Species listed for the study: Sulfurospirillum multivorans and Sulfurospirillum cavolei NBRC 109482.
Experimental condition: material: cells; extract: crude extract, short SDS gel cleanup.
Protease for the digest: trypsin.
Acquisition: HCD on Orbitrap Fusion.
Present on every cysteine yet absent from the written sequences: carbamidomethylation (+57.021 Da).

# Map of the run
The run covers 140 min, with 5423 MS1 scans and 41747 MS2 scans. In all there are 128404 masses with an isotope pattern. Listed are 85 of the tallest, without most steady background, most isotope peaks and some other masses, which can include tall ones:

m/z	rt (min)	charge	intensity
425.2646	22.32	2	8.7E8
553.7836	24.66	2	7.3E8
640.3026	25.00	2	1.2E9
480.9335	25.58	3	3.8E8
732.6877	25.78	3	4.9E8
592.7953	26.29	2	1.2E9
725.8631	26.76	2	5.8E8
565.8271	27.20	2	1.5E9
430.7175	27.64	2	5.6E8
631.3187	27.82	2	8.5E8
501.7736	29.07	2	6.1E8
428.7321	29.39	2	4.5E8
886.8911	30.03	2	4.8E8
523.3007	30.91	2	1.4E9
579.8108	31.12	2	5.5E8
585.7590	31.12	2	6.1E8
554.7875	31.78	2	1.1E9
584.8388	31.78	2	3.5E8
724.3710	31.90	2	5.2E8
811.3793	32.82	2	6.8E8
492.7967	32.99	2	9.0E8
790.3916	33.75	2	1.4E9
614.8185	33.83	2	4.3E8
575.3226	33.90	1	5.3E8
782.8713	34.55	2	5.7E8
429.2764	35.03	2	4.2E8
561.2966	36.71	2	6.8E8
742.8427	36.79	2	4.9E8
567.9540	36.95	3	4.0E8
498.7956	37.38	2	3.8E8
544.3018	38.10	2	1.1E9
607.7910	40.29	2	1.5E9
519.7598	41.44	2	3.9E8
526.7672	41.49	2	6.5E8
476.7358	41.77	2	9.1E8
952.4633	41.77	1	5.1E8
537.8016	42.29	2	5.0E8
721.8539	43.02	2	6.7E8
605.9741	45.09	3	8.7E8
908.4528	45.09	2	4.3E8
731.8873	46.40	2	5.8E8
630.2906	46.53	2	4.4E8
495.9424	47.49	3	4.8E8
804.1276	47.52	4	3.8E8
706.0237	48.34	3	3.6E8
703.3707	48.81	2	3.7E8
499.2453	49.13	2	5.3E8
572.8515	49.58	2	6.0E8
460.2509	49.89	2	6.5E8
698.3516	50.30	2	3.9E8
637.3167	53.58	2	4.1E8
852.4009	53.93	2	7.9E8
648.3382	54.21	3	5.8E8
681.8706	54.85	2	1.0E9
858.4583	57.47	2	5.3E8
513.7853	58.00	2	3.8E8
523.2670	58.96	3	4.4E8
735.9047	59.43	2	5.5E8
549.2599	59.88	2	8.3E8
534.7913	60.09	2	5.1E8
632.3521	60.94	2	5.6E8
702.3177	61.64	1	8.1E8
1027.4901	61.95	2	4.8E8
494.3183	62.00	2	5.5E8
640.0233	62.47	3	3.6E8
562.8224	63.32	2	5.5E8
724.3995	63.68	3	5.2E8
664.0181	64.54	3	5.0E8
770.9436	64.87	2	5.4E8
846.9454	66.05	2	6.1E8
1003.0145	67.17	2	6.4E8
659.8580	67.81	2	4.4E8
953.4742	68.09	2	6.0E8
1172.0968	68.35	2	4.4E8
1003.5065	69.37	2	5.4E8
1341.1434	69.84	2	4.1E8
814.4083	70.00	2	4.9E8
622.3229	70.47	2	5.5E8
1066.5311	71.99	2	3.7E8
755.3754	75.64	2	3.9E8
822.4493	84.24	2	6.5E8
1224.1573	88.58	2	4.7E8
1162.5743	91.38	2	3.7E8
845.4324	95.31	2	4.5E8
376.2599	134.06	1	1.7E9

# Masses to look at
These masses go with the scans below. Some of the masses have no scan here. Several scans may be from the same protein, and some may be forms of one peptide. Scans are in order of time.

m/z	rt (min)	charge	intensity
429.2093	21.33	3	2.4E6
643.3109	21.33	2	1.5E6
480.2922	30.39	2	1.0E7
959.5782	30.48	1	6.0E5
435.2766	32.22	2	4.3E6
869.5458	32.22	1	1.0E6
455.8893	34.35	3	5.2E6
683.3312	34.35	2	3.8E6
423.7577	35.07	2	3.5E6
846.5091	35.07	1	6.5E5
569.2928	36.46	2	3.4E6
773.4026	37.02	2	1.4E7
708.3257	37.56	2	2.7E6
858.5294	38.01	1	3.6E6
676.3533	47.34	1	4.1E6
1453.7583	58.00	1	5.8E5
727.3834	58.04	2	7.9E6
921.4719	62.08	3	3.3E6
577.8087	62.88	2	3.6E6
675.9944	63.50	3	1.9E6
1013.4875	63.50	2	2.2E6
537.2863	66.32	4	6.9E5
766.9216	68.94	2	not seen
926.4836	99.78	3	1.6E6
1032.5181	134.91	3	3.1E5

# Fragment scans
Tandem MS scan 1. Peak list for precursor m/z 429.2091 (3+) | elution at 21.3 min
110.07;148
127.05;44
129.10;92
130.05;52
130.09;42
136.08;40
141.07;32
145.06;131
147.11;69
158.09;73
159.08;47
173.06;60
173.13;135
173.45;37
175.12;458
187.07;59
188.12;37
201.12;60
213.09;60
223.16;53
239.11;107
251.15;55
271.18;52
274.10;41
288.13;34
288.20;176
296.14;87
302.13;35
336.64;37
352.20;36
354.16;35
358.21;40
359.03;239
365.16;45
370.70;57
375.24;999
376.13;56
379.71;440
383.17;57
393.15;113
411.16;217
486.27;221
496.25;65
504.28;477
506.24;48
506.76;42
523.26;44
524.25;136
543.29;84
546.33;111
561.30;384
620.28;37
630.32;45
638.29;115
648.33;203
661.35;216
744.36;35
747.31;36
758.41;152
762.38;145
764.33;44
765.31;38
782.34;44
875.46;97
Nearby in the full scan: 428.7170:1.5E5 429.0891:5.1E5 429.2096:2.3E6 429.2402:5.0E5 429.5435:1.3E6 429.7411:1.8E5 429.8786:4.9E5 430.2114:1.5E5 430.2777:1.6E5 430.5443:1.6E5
Match: DGTHINSGESIR
Conf.: 0.99
Assigned peaks:
y3: 375.24
y4: 504.28
y1: 175.12
y5: 561.30
y4-H2O: 486.27
b4: 411.16
y6: 648.33
y2: 288.20
Imm-H: 110.07
y7: 762.38
b5: 524.25
SI-CO internal: 173.13
a2: 145.06
b6: 638.29
b4-H2O: 393.15
TH internal: 239.11
y8: 875.46
GTH internal: 296.14
y5-H2O: 543.29
y1-NH3: 158.09
a5: 496.25
SI internal: 201.12
b2: 173.06
GE internal: 187.07
a4: 383.17
HI internal: 251.15
HI-CO internal: 223.16
y2-NH3: 271.18
b5-H2O: 506.24
GT internal: 159.08
y6-H2O: 630.32
b8: 782.34
b8-H2O: 764.33
y9^2: 506.76
b3: 274.10
y3-NH3: 358.21
b8-NH3: 765.31
b6-H2O: 620.28
y3^2: 188.12
THI internal: 352.20
b7-H2O^2: 354.16
y7-H2O: 744.36
GT-H2O internal: 141.07

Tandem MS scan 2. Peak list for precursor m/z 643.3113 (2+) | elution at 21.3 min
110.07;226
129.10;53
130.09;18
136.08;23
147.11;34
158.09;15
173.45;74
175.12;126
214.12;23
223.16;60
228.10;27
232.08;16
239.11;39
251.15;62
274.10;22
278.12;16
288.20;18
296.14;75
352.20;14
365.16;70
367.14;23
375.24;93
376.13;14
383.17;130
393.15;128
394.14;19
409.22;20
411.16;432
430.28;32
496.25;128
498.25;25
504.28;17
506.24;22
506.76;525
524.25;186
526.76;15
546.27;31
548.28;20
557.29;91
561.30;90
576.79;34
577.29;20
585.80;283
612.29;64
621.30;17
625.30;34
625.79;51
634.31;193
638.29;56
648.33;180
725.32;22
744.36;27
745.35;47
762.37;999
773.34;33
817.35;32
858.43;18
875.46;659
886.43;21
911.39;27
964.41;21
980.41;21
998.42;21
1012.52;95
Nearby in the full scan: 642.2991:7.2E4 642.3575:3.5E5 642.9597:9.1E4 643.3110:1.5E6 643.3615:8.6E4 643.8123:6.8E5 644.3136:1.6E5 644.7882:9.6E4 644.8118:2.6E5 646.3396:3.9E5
Same neutral mass as scan 1, at another charge and at about the same time. The peaks in common include scan 1's y2, y3, y4, y5, y6, y7, y8 and y9^2.
Match: DGTHINSGESIR
Conf.: 0.99
Assigned peaks:
y7: 762.37
y8: 875.46
y9^2: 506.76
b4: 411.16
y11^2: 585.80
Imm-H: 110.07
parent-H2O^2: 634.31
b5: 524.25
y6: 648.33
a4: 383.17
a5: 496.25
b4-H2O: 393.15
y1: 175.12
y9: 1012.52
y3: 375.24
y10^2: 557.29
y5: 561.30
GTH internal: 296.14
HI internal: 251.15
HI-CO internal: 223.16
b6: 638.29
y7-NH3: 745.35
TH internal: 239.11
y11-H2O^2: 576.79
b9: 911.39
y7-H2O: 744.36
y9-NH3^2: 498.25
b5-H2O: 506.24
b7: 725.32
b3: 274.10
b10: 998.42
b10-H2O: 980.41
y11-NH3^2: 577.29
GTHI internal: 409.22
y10-H2O^2: 548.28
y2: 288.20
y8-NH3: 858.43
y4: 504.28
GTH-H2O internal: 278.12
y1-NH3: 158.09
THI internal: 352.20

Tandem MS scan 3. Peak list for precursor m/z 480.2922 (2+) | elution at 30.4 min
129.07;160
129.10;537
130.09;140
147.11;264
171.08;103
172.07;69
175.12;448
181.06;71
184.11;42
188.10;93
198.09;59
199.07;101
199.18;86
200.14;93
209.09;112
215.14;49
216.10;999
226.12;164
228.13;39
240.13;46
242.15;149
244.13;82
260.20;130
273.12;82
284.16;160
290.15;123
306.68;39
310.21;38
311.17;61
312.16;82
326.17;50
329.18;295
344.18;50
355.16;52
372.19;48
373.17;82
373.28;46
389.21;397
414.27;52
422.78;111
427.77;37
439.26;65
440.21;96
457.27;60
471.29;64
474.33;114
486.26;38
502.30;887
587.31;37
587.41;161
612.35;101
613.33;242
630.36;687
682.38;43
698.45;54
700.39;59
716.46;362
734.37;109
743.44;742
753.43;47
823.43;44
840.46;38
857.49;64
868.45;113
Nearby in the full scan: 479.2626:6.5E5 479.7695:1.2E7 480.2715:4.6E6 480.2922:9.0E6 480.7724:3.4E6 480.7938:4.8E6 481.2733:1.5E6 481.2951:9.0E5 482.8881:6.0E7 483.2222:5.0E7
Match: DKEITLLK
Conf.: 0.90
Assigned peaks:
y1-H2O: 129.10
y6: 716.46
y1: 147.11
b2-H2O: 226.12
y5: 587.41
y1-NH3: 130.09
y2: 260.20
y4: 474.33
y7^2: 422.78
b3: 373.17
b2: 244.13
parent-H2O^2: 471.29
EITL internal: 457.27
b6: 700.39
y6-H2O: 698.45
b3-H2O: 355.16
y7-NH3^2: 414.27
EIT-H2O internal: 326.17
EIT internal: 344.18
y3: 373.28
b6-H2O: 682.38
b4: 486.26
b5: 587.31
Apparently also in the isolation window: TNLQIVDR, charge 2, m/z 479.77; its peaks: y1 175.12, b2 216.10, y2 290.15, b3 329.18, y3 389.21, y4 502.30, y5 630.36, y6 743.44, y7 857.49

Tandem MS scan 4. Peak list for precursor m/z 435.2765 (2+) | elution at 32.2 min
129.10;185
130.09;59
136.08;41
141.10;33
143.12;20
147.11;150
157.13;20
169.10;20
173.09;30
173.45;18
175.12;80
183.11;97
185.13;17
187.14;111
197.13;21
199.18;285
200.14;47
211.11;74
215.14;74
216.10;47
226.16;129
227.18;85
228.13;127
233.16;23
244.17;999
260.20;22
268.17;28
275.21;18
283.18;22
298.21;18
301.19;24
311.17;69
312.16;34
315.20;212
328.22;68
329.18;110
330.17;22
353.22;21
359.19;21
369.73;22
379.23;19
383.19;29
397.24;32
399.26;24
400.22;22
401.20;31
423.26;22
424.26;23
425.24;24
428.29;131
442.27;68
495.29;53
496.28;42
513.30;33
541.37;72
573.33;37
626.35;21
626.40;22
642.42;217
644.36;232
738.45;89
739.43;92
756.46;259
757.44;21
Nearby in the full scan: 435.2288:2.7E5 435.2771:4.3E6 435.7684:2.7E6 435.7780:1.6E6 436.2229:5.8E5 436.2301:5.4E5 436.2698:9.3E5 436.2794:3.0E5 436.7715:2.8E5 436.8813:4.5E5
Match: INTLLAPK
Conf.: 0.99
Assigned peaks:
y2: 244.17
y7: 756.46
y6: 642.42
y3: 315.20
y1-H2O: 129.10
y1: 147.11
y4: 428.29
y2-H2O: 226.16
b2: 228.13
TL-CO internal: 187.14
b3: 329.18
y7-NH3: 739.43
y7-H2O: 738.45
b2-NH3: 211.11
TL internal: 215.14
y5: 541.37
b3-H2O: 311.17
b4: 442.27
TLL internal: 328.22
y1-NH3: 130.09
NT internal: 216.10
a2: 200.14
b3-NH3: 312.16
AP-CO internal: 141.10
b4-NH3: 425.24
a3: 301.19
b4-H2O: 424.26
y7-H2O^2: 369.73
TL-H2O internal: 197.13
AP internal: 169.10
LA-CO internal: 157.13
LA internal: 185.13
Apparently also in the isolation window: IIATLDPK, charge 2, m/z 435.77; its peaks: b2 227.18, b3 298.21, y3 359.19, b4 399.26, y5 573.33, y6 644.36, y7 757.44

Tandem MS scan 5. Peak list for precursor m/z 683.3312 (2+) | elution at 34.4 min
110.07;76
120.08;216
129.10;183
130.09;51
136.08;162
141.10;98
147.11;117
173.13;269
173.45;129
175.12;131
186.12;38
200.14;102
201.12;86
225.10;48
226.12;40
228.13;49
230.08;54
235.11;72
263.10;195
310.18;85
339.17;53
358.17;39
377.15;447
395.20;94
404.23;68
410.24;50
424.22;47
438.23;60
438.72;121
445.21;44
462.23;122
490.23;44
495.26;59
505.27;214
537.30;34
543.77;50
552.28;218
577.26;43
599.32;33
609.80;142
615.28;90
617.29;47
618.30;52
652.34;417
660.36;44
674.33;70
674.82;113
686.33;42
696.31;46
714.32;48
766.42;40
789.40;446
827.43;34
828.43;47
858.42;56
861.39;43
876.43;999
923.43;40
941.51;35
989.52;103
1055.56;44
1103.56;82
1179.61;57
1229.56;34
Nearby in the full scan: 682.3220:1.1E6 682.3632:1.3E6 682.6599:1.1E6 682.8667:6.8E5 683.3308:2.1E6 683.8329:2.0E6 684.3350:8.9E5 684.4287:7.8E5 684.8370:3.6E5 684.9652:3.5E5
Match: FDNISHFTTQR
Conf.: 0.99
Assigned peaks:
y7: 876.43
b3: 377.15
y6: 789.40
y5: 652.34
IS-CO internal: 173.13
y9^2: 552.28
Imm-F: 120.08
y4: 505.27
b2: 263.10
y10^2: 609.80
y1: 175.12
a4: 462.23
y7^2: 438.72
parent-NH3^2: 674.82
y8: 989.52
NI-CO internal: 200.14
y6^2: 395.20
IS internal: 201.12
y9: 1103.56
Imm-H: 110.07
a2: 235.11
parent-H2O^2: 674.33
y3: 404.23
y8^2: 495.26
y7-H2O: 858.42
DN internal: 230.08
y9-NH3^2: 543.77
NI internal: 228.13
b6: 714.32
SH internal: 225.10
b6-H2O: 696.31
b4: 490.23
b5: 577.26
b7: 861.39
a6: 686.33

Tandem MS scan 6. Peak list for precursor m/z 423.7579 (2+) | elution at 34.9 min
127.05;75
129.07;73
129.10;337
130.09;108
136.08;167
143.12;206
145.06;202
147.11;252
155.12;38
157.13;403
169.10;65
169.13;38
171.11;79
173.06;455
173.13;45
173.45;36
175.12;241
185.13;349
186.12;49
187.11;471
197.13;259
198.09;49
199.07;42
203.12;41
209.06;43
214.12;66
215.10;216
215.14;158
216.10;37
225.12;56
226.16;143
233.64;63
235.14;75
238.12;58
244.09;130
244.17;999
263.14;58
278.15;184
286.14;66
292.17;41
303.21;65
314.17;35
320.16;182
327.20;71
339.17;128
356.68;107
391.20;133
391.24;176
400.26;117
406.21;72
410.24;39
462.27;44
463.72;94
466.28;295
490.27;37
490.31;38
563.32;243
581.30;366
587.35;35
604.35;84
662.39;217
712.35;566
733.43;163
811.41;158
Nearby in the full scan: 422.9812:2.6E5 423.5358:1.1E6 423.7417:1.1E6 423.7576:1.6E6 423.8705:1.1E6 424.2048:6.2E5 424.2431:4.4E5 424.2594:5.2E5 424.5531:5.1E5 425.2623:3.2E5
Match: LAVYGVPK
Conf.: 0.99
Assigned peaks:
y2: 244.17
a2: 157.13
b2: 185.13
y1-H2O: 129.10
y1: 147.11
y5: 563.32
y6: 662.39
VYG internal: 320.16
Imm-Y: 136.08
y7: 733.43
y2-H2O: 226.16
AVYG internal: 391.20
y4: 400.26
y1-NH3: 130.09

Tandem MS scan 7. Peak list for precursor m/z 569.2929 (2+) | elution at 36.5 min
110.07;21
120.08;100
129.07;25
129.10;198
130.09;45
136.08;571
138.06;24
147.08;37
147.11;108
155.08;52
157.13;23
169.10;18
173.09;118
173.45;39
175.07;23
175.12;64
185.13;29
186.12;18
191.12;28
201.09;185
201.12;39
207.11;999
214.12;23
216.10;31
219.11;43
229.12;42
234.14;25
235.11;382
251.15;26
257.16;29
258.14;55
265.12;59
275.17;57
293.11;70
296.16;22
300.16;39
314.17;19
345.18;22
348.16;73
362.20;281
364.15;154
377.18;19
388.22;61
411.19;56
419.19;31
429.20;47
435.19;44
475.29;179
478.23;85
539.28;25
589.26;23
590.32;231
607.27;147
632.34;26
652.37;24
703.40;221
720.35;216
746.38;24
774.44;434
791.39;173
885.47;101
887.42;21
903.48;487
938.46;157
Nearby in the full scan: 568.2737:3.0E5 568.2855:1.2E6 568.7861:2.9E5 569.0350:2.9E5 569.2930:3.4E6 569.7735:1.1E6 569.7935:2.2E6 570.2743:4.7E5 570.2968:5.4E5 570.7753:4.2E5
Match: AYEALDISQK
Conf.: 0.99
Assigned peaks:
a2: 207.11
Imm-Y: 136.08
y8: 903.48
y7: 774.44
b2: 235.11
y3: 362.20
y5: 590.32
y6: 703.40
y1-H2O: 129.10
y4: 475.29
b3: 364.15
y1: 147.11
y8-H2O: 885.47
YE internal: 293.11
YE-CO internal: 265.12
y2: 275.17
y2-NH3: 258.14
EALD internal: 429.20
y1-NH3: 130.09
b4: 435.19
LD internal: 229.12
ALD internal: 300.16
IS internal: 201.12
SQ internal: 216.10
y2-H2O: 257.16
AL internal: 185.13
AL-CO internal: 157.13
y3-NH3: 345.18
EAL-H2O internal: 296.16
EAL internal: 314.17
Apparently also in the isolation window: AEFALETSDR, charge 2, m/z 569.77; its peaks: y1 175.12, b2 201.09, b3 348.16, y3 377.18, b4 419.19, y4 478.23, y5 607.27, y6 720.35, y7 791.39, y8 938.46

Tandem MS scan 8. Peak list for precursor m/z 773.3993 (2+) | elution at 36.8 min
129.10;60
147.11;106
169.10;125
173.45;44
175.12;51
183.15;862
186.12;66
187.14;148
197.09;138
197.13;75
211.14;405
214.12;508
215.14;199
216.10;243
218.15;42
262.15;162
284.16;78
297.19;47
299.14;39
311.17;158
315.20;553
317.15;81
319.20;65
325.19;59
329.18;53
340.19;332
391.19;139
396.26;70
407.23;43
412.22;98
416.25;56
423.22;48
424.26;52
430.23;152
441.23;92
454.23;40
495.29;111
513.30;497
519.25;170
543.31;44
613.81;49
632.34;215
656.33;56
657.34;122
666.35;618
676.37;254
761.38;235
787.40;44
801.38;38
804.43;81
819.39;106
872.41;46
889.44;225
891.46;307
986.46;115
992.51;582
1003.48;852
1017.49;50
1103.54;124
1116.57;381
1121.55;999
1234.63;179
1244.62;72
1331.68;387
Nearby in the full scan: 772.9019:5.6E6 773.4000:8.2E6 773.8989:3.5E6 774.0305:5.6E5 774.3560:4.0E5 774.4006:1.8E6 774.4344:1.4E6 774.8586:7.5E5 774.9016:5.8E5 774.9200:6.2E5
Match: LTSQINQELQESR
Conf.: 0.99
Assigned peaks:
y8: 1003.48
y9: 1116.57
y6: 761.38
y7: 889.44
y5: 632.34
b2: 215.14
y4: 519.25
y2: 262.15
b4: 430.23
a2: 187.14
y3: 391.19
y8-NH3: 986.46
b4-H2O: 412.22
TSQ internal: 317.15
b3-H2O: 284.16
b2-H2O: 197.13
y10: 1244.62
SQI internal: 329.18
y1: 175.12
y10-H2O^2: 613.81
y7-NH3: 872.41
b5: 543.31
TSQ-H2O internal: 299.14
Apparently also in the isolation window: VNPIETSQYPTPAK, charge 2, m/z 772.90; its peaks: y1 147.11, b2 214.12, y2 218.15, b3 311.17, y3 315.20, y4 416.25, b4 424.26, y5 513.30, y6 676.37, y7 804.43, y8 891.46, y9 992.51, y10 1121.55, y11 1234.63, y12 1331.68

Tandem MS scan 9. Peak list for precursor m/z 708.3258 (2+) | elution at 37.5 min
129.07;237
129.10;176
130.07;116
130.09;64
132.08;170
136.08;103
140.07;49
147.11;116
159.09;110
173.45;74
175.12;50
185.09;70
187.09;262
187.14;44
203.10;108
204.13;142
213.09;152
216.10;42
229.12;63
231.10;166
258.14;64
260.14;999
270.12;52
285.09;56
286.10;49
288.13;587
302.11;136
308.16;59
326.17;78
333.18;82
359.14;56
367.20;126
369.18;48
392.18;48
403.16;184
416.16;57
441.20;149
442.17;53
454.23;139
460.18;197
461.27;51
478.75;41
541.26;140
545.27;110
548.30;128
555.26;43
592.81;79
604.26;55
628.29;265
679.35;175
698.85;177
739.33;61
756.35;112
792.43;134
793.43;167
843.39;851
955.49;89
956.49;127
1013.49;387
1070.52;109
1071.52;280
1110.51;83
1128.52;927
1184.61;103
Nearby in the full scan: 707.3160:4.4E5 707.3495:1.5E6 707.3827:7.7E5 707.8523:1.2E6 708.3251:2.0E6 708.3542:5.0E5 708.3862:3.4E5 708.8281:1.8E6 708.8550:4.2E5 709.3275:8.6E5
Match: TWDGISQSSSYGK
Conf.: 0.99
Assigned peaks:
a2: 260.14
y11: 1128.52
y8: 843.39
b2: 288.13
y10: 1013.49
y6: 628.29
b4: 460.18
b3: 403.16
y1-H2O: 129.10
y2: 204.13
y5: 541.26
y4: 454.23
WD internal: 302.11
y3: 367.20
y1: 147.11
y7: 756.35
Imm-W: 159.09
Imm-Y: 136.08
y11-H2O: 1110.51
y1-NH3: 130.09
GIS internal: 258.14
y7-NH3: 739.33
WDG internal: 359.14
b4-H2O: 442.17
b2-H2O: 270.12
b5-H2O: 555.26
SQ internal: 216.10

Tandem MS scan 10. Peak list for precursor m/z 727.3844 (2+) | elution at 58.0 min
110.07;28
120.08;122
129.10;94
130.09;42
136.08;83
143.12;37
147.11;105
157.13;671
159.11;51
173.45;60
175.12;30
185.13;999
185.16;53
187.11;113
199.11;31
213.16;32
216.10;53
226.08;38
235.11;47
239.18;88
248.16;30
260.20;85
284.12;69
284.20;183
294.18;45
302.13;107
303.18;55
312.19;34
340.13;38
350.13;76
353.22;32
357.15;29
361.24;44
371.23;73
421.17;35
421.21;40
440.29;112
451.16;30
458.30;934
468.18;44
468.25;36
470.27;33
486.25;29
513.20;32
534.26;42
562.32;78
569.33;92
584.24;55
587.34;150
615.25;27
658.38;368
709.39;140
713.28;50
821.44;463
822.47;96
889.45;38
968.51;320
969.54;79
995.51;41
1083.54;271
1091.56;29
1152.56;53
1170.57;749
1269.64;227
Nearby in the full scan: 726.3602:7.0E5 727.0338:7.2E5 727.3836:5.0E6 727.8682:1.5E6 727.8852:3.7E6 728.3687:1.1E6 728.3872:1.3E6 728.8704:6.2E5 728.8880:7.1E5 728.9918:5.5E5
Match: ALVSDFYAEPTLK
Conf.: 0.99
Assigned peaks:
b2: 185.13
y4: 458.30
y10: 1170.57
a2: 157.13
y7: 821.44
y6: 658.38
y8: 968.51
y9: 1083.54
y11: 1269.64
b3: 284.20
y5: 587.34
Imm-F: 120.08
VS internal: 187.11
y4-H2O: 440.29
VSD internal: 302.13
y1: 147.11
y1-H2O: 129.10
y5-H2O: 569.33
y2: 260.20
Imm-Y: 136.08
SDF internal: 350.13
b4: 371.23
VSD-H2O internal: 284.12
LV-CO internal: 185.16
y10-H2O: 1152.56
VS-CO internal: 159.11
YA internal: 235.11
PTL-H2O internal: 294.18
y3: 361.24
y1-NH3: 130.09
b5-H2O: 468.25
PTL internal: 312.19
SDFY internal: 513.20
LV internal: 213.16
b4-H2O: 353.22
PT internal: 199.11
b5: 486.25

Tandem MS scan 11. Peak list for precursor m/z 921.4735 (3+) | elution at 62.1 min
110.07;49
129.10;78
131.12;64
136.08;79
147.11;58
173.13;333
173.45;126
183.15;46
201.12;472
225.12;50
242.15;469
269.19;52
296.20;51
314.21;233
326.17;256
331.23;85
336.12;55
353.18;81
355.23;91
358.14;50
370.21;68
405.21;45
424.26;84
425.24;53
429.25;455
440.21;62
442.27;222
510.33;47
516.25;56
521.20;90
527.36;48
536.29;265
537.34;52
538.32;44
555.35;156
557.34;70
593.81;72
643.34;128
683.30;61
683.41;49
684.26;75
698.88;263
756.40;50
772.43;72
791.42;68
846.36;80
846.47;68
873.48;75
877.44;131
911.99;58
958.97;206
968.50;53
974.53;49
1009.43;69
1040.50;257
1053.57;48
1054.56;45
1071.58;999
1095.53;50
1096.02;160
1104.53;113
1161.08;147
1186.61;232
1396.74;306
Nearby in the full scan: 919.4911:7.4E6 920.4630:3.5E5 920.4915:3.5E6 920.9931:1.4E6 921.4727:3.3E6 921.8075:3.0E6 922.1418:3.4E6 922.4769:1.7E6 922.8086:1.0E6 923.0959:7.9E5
Match: SLLQLQYYGDANPLDPTTNTKPNAK
Conf.: 0.99
Assigned peaks:
y10: 1071.58
b2: 201.12
LQ internal: 242.15
y4: 429.25
a2: 173.13
y13: 1396.74
y10^2: 536.29
y13^2: 698.88
y19^2: 1040.50
PLD internal: 326.17
b3: 314.21
y11: 1186.61
b4: 442.27
y18^2: 958.97
y20-NH3^2: 1096.02
b5: 555.35
y21^2: 1161.08
y17^2: 877.44
PTTNTK internal: 643.34
y20^2: 1104.53
LLQ internal: 355.23
b4-H2O: 424.26
Imm-Y: 136.08
y1-H2O: 129.10
y8: 873.48
y7: 772.43
y11^2: 593.81
y5: 557.34
QLQ internal: 370.21
y15^2: 791.42
b7: 846.47
NPLD internal: 440.21
y1: 147.11
YGD internal: 336.12
b4-NH3: 425.24
b5-H2O: 537.34
b3-H2O: 296.20
y20-H2O^2: 1095.53
GDAN internal: 358.14
b6: 683.41
y9: 974.53
y10-H2O: 1053.57
a5: 527.36
y10-NH3: 1054.56
LQY internal: 405.21
b5-NH3: 538.32

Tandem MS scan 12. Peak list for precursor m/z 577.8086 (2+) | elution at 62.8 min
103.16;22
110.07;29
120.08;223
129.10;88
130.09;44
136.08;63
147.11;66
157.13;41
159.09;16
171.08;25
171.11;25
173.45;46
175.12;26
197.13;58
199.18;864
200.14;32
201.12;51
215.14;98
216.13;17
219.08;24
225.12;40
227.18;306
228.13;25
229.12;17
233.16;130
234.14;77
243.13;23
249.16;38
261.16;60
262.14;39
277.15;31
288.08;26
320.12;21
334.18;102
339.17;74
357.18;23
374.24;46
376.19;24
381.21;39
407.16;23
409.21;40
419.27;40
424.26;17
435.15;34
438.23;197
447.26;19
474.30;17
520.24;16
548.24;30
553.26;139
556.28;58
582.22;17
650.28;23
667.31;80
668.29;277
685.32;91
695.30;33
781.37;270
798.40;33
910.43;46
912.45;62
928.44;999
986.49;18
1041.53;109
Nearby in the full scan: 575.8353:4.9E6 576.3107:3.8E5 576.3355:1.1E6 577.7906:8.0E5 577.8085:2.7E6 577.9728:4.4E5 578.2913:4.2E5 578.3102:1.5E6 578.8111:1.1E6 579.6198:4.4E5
Match: IIFLDDGFSK
Conf.: 0.80
Alternative assignments: LIFLDDGFSK 0.15
The sequence fits with Ile and with Leu.
Assigned peaks (best match):
y8: 928.44
a2: 199.18
b2: 227.18
y6: 668.29
y7: 781.37
Imm-F: 120.08
y4: 438.23
y5: 553.26
IF-CO internal: 233.16
y9: 1041.53
y1-H2O: 129.10
y2: 234.14
y1: 147.11
IF internal: 261.16
LD-CO internal: 201.12
b3: 374.24
y8-H2O: 910.43
y1-NH3: 130.09
y3: 381.21
DDGF internal: 435.15
DDG internal: 288.08
FLD internal: 376.19
DGFS internal: 407.16
y6-H2O: 650.28
DGF internal: 320.12
y2-H2O: 216.13
LD internal: 229.12
Apparently also in the isolation window: ELNIEFFDK, charge 2, m/z 577.79; its peaks: b2 243.13, y2 262.14, b3 357.18, y3 409.21, y4 556.28, y5 685.32, y6 798.40, y7 912.45

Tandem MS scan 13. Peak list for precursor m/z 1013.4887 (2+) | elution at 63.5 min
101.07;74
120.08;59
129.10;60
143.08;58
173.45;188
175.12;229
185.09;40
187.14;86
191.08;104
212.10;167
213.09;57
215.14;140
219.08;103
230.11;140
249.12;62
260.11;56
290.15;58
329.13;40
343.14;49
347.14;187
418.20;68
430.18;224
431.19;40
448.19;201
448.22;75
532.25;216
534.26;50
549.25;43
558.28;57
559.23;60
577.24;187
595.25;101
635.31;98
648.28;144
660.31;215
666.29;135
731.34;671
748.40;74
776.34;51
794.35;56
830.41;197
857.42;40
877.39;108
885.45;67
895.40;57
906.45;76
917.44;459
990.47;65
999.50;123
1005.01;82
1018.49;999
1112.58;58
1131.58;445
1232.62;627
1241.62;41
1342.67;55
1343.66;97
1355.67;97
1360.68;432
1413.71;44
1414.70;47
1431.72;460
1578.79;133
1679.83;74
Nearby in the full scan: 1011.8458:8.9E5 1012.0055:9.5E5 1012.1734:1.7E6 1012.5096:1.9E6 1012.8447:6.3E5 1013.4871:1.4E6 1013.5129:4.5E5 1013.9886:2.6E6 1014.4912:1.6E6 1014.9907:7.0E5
Match: SMQTFAQTITSVAQNQDR
Conf.: 0.99
Assigned peaks:
y9: 1018.49
y6: 731.34
y11: 1232.62
y13: 1431.72
y8: 917.44
y10: 1131.58
y12: 1360.68
y1: 175.12
b4-H2O: 430.18
y4: 532.25
y5: 660.31
b4: 448.19
y7: 830.41
b3: 347.14
b5-H2O: 577.24
QT-H2O internal: 212.10
b6-H2O: 648.28
TI internal: 215.14
QT internal: 230.11
b6: 666.29
y14: 1578.79
b8-H2O: 877.39
a2: 191.08
b2: 219.08
b5: 595.25
y12-NH3: 1343.66
TI-CO internal: 187.14
QTFA internal: 448.22
Imm-Q: 101.07
y15: 1679.83
y3: 418.20
b9-H2O: 990.47
TF internal: 249.12
Imm-F: 120.08
y2: 290.15
b8: 895.40
MQ internal: 260.11
b7: 794.35
y12-H2O: 1342.67
b7-H2O: 776.34
y13-NH3: 1414.70
y13-H2O: 1413.71
b3-H2O: 329.13

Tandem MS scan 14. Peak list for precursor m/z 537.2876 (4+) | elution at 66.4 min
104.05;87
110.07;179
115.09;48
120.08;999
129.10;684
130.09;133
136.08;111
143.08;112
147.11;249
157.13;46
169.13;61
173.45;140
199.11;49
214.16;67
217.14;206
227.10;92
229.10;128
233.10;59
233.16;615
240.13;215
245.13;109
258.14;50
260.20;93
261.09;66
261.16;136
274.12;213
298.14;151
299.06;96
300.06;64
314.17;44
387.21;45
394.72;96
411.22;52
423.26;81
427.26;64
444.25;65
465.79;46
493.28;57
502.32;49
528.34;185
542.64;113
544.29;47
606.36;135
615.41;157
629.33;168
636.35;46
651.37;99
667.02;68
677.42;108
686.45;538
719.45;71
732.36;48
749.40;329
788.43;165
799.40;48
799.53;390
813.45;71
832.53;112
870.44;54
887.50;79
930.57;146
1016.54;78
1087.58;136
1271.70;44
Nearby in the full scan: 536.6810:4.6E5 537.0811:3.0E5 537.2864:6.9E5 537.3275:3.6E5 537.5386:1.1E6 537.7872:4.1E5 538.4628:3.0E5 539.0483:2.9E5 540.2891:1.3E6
Match: FLMEKPEAIAEVHLDYLK
Conf.: 0.99
Assigned peaks:
Imm-F: 120.08
y1-H2O: 129.10
a2: 233.16
y13^2: 749.40
y1: 147.11
EK-H2O internal: 240.13
LM-CO internal: 217.14
Imm-H: 110.07
y16^3: 629.33
y6: 788.43
PEA internal: 298.14
y9: 1087.58
b2: 261.16
y1-NH3: 130.09
y14^3: 542.64
Imm-Y: 136.08
LM internal: 245.13
y5: 651.37
y6^2: 394.72
y2: 260.20
PE internal: 227.10
Imm-M: 104.05
y3: 423.26
y7: 887.50
y8: 1016.54
y14^2: 813.45
y17^3: 667.02
ME internal: 261.09
y7^2: 444.25
ME-CO internal: 233.10
PEAI internal: 411.22
EK internal: 258.14
PE-CO internal: 199.11
y9^2: 544.29
y11^2: 636.35
EAI internal: 314.17
y11: 1271.70
Apparently also in the isolation window: AAMLALEILK, charge 2, m/z 536.83; its peaks: b2 143.08, b3 274.12, b4 387.21, y4 502.32, y5 615.41, y6 686.45, y7 799.53, y8 930.57

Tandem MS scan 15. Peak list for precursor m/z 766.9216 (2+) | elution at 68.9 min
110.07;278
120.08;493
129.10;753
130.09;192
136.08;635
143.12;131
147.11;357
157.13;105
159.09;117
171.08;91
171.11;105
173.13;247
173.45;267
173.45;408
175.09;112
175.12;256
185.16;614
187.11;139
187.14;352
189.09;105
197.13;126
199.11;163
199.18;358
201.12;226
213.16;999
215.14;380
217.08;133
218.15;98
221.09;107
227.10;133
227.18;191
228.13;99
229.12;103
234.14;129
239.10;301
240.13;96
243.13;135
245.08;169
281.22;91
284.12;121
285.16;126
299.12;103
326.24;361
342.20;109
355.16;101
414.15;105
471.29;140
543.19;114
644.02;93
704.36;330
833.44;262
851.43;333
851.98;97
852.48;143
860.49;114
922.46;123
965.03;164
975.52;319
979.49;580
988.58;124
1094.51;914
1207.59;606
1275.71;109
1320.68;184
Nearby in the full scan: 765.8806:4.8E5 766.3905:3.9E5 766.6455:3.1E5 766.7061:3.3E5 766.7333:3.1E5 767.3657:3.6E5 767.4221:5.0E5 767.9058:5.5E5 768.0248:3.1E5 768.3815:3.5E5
Match: VLIIDGAFGTELER
Conf.: 0.99
Assigned peaks:
b2: 213.16
y10: 1094.51
a2: 185.16
y11: 1207.59
y9: 979.49
Imm-F: 120.08
b3: 326.24
y7: 851.43
y6: 704.36
y1: 175.12
y12: 1320.68
y8: 922.46
IID internal: 342.20

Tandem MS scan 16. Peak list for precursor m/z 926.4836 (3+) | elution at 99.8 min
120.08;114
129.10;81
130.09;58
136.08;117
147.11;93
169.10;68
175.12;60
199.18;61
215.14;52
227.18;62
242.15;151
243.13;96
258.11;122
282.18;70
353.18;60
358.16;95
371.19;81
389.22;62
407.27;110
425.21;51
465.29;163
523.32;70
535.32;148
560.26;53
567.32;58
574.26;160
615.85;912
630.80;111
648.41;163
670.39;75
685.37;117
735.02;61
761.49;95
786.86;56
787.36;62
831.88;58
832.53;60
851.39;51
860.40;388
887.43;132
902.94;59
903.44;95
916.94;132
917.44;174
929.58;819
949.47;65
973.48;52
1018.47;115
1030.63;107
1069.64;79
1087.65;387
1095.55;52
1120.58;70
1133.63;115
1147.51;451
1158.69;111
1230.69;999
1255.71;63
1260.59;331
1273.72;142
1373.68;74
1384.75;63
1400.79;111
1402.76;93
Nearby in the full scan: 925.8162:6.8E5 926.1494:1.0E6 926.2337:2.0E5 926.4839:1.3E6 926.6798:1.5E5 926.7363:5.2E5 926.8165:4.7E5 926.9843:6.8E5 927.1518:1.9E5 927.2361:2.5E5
Match: VSHTFLSDMELIEDAGTPAILQFIK via the M+2 peak
Conf.: 0.99
Assigned peaks:
y8: 929.58
b10: 1147.51
y10: 1087.65
b11: 1260.59
y8^2: 465.29
y5: 648.41
b10^2: 574.26
LQ internal: 242.15
y4: 535.32
y12: 1273.72
b8: 887.43
b6: 685.37
b9: 1018.47
Imm-F: 120.08
b11^2: 630.80
y11: 1158.69
y3: 407.27
y9: 1030.63
EL internal: 243.13
IED internal: 358.16
y6: 761.49
y13: 1402.76
y1: 147.11
y1-H2O: 129.10
y10-H2O: 1069.64
PAILQF internal: 670.39
b12: 1373.68
PAI internal: 282.18
PAILQ internal: 523.32
b2-H2O: 169.10
y12-H2O: 1255.71
y13-H2O: 1384.75
LI internal: 227.18
LQF internal: 389.22
LI-CO internal: 199.18
y7: 832.53
y1-NH3: 130.09
EL-CO internal: 215.14
b4: 425.21

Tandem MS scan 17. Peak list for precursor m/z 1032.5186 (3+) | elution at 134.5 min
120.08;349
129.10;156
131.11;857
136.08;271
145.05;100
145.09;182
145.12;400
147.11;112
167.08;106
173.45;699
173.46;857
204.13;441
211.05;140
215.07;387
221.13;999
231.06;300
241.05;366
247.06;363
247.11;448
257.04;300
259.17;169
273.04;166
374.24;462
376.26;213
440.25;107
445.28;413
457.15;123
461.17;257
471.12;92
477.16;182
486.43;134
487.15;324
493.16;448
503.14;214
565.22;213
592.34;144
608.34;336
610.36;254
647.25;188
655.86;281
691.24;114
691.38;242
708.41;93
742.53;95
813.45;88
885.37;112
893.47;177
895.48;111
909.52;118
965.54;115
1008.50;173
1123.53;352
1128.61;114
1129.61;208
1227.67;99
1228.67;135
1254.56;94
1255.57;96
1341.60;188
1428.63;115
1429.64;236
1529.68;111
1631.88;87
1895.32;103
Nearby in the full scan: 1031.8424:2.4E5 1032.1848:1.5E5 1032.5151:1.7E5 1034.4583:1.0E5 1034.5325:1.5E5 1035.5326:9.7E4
Match: unidentified
Part of the spectrum fits: ATGPLGLGQLGYVTAFTSSM[Oxidation]DDGEVYAGLGK, charge 3, m/z 1031.17; its peaks: y1 147.11, y2 204.13, y4 374.24, b5 440.25, y5 445.28, y6 608.34, b7 610.36, y9 893.47, b11 965.54, y10 1008.50, y11 1123.53, b12 1128.61, b13 1227.67

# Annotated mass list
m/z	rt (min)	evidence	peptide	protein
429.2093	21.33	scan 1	DGTHINSGESIR	mmuM
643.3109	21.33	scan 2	DGTHINSGESIR	mmuM
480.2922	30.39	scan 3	DKEITLLK	-
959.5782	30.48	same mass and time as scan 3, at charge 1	DKEITLLK	-
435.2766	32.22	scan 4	INTLLAPK	lpxK
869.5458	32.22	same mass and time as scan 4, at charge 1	INTLLAPK	lpxK
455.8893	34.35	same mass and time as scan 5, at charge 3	FDNISHFTTQR	Methyl-accepting chemotaxis protein (A0AA86ALB1)
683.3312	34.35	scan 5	FDNISHFTTQR	Methyl-accepting chemotaxis protein (A0AA86ALB1)
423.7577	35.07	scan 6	LAVYGVPK	OmpA domain-containing protein (A0AA86AN54)
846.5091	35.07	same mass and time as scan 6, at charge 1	LAVYGVPK	OmpA domain-containing protein (A0AA86AN54)
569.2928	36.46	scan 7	AYEALDISQK	OmpA domain-containing protein (A0AA86AN54)
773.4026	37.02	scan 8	LTSQINQELQESR	Methyl-accepting chemotaxis protein (A0AA86ALB1)
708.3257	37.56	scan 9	TWDGISQSSSYGK	mmuM
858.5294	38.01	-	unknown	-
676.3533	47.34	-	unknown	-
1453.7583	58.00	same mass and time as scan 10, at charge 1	ALVSDFYAEPTLK	Methyl-accepting chemotaxis protein (A0AA86ALB1)
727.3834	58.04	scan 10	ALVSDFYAEPTLK	Methyl-accepting chemotaxis protein (A0AA86ALB1)
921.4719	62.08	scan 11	SLLQLQYYGDANPLDPTTNTKPNAK	OmpA domain-containing protein (A0AA86AN54)
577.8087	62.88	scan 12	IIFLDDGFSK (I or L uncertain)	lpxK
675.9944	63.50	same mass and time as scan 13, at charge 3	SMQTFAQTITSVAQNQDR	Methyl-accepting chemotaxis protein (A0AA86ALB1)
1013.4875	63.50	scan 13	SMQTFAQTITSVAQNQDR	Methyl-accepting chemotaxis protein (A0AA86ALB1)
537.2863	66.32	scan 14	FLMEKPEAIAEVHLDYLK	mmuM
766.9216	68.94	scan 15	VLIIDGAFGTELER	mmuM
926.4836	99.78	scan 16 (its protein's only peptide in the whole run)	VSHTFLSDMELIEDAGTPAILQFIK via the M+2 peak	Selenocysteine lyase/cysteine desulfurase (A0AA86AKA1) (rests on one peptide)
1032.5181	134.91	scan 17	unknown	-

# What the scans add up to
- Scans 1, 2, 9, 14 and 15: 4 peptides of S-methylmethionine:homocysteine methyltransferase (mmuM, A0AA86DXW5). These scans cover residues 13-26, 40-57, 199-210 and 266-278 of its 311 residues.
- Scans 4 and 12: 2 peptides of Tetraacyldisaccharide 4'-kinase (lpxK, A0AA86AM37). These scans cover residues 152-161 and 304-311 of its 312 residues.
- Scans 5, 8, 10 and 13: 4 peptides of Methyl-accepting chemotaxis protein (SMUL_1663, A0AA86ALB1). These scans cover residues 99-111, 162-172, 279-296 and 304-316 of its 541 residues.
- Scans 6, 7 and 11: 3 peptides of OmpA domain-containing protein (SMUL_1260, A0AA86AN54). These scans cover residues 54-63 and 158-190 of its 199 residues.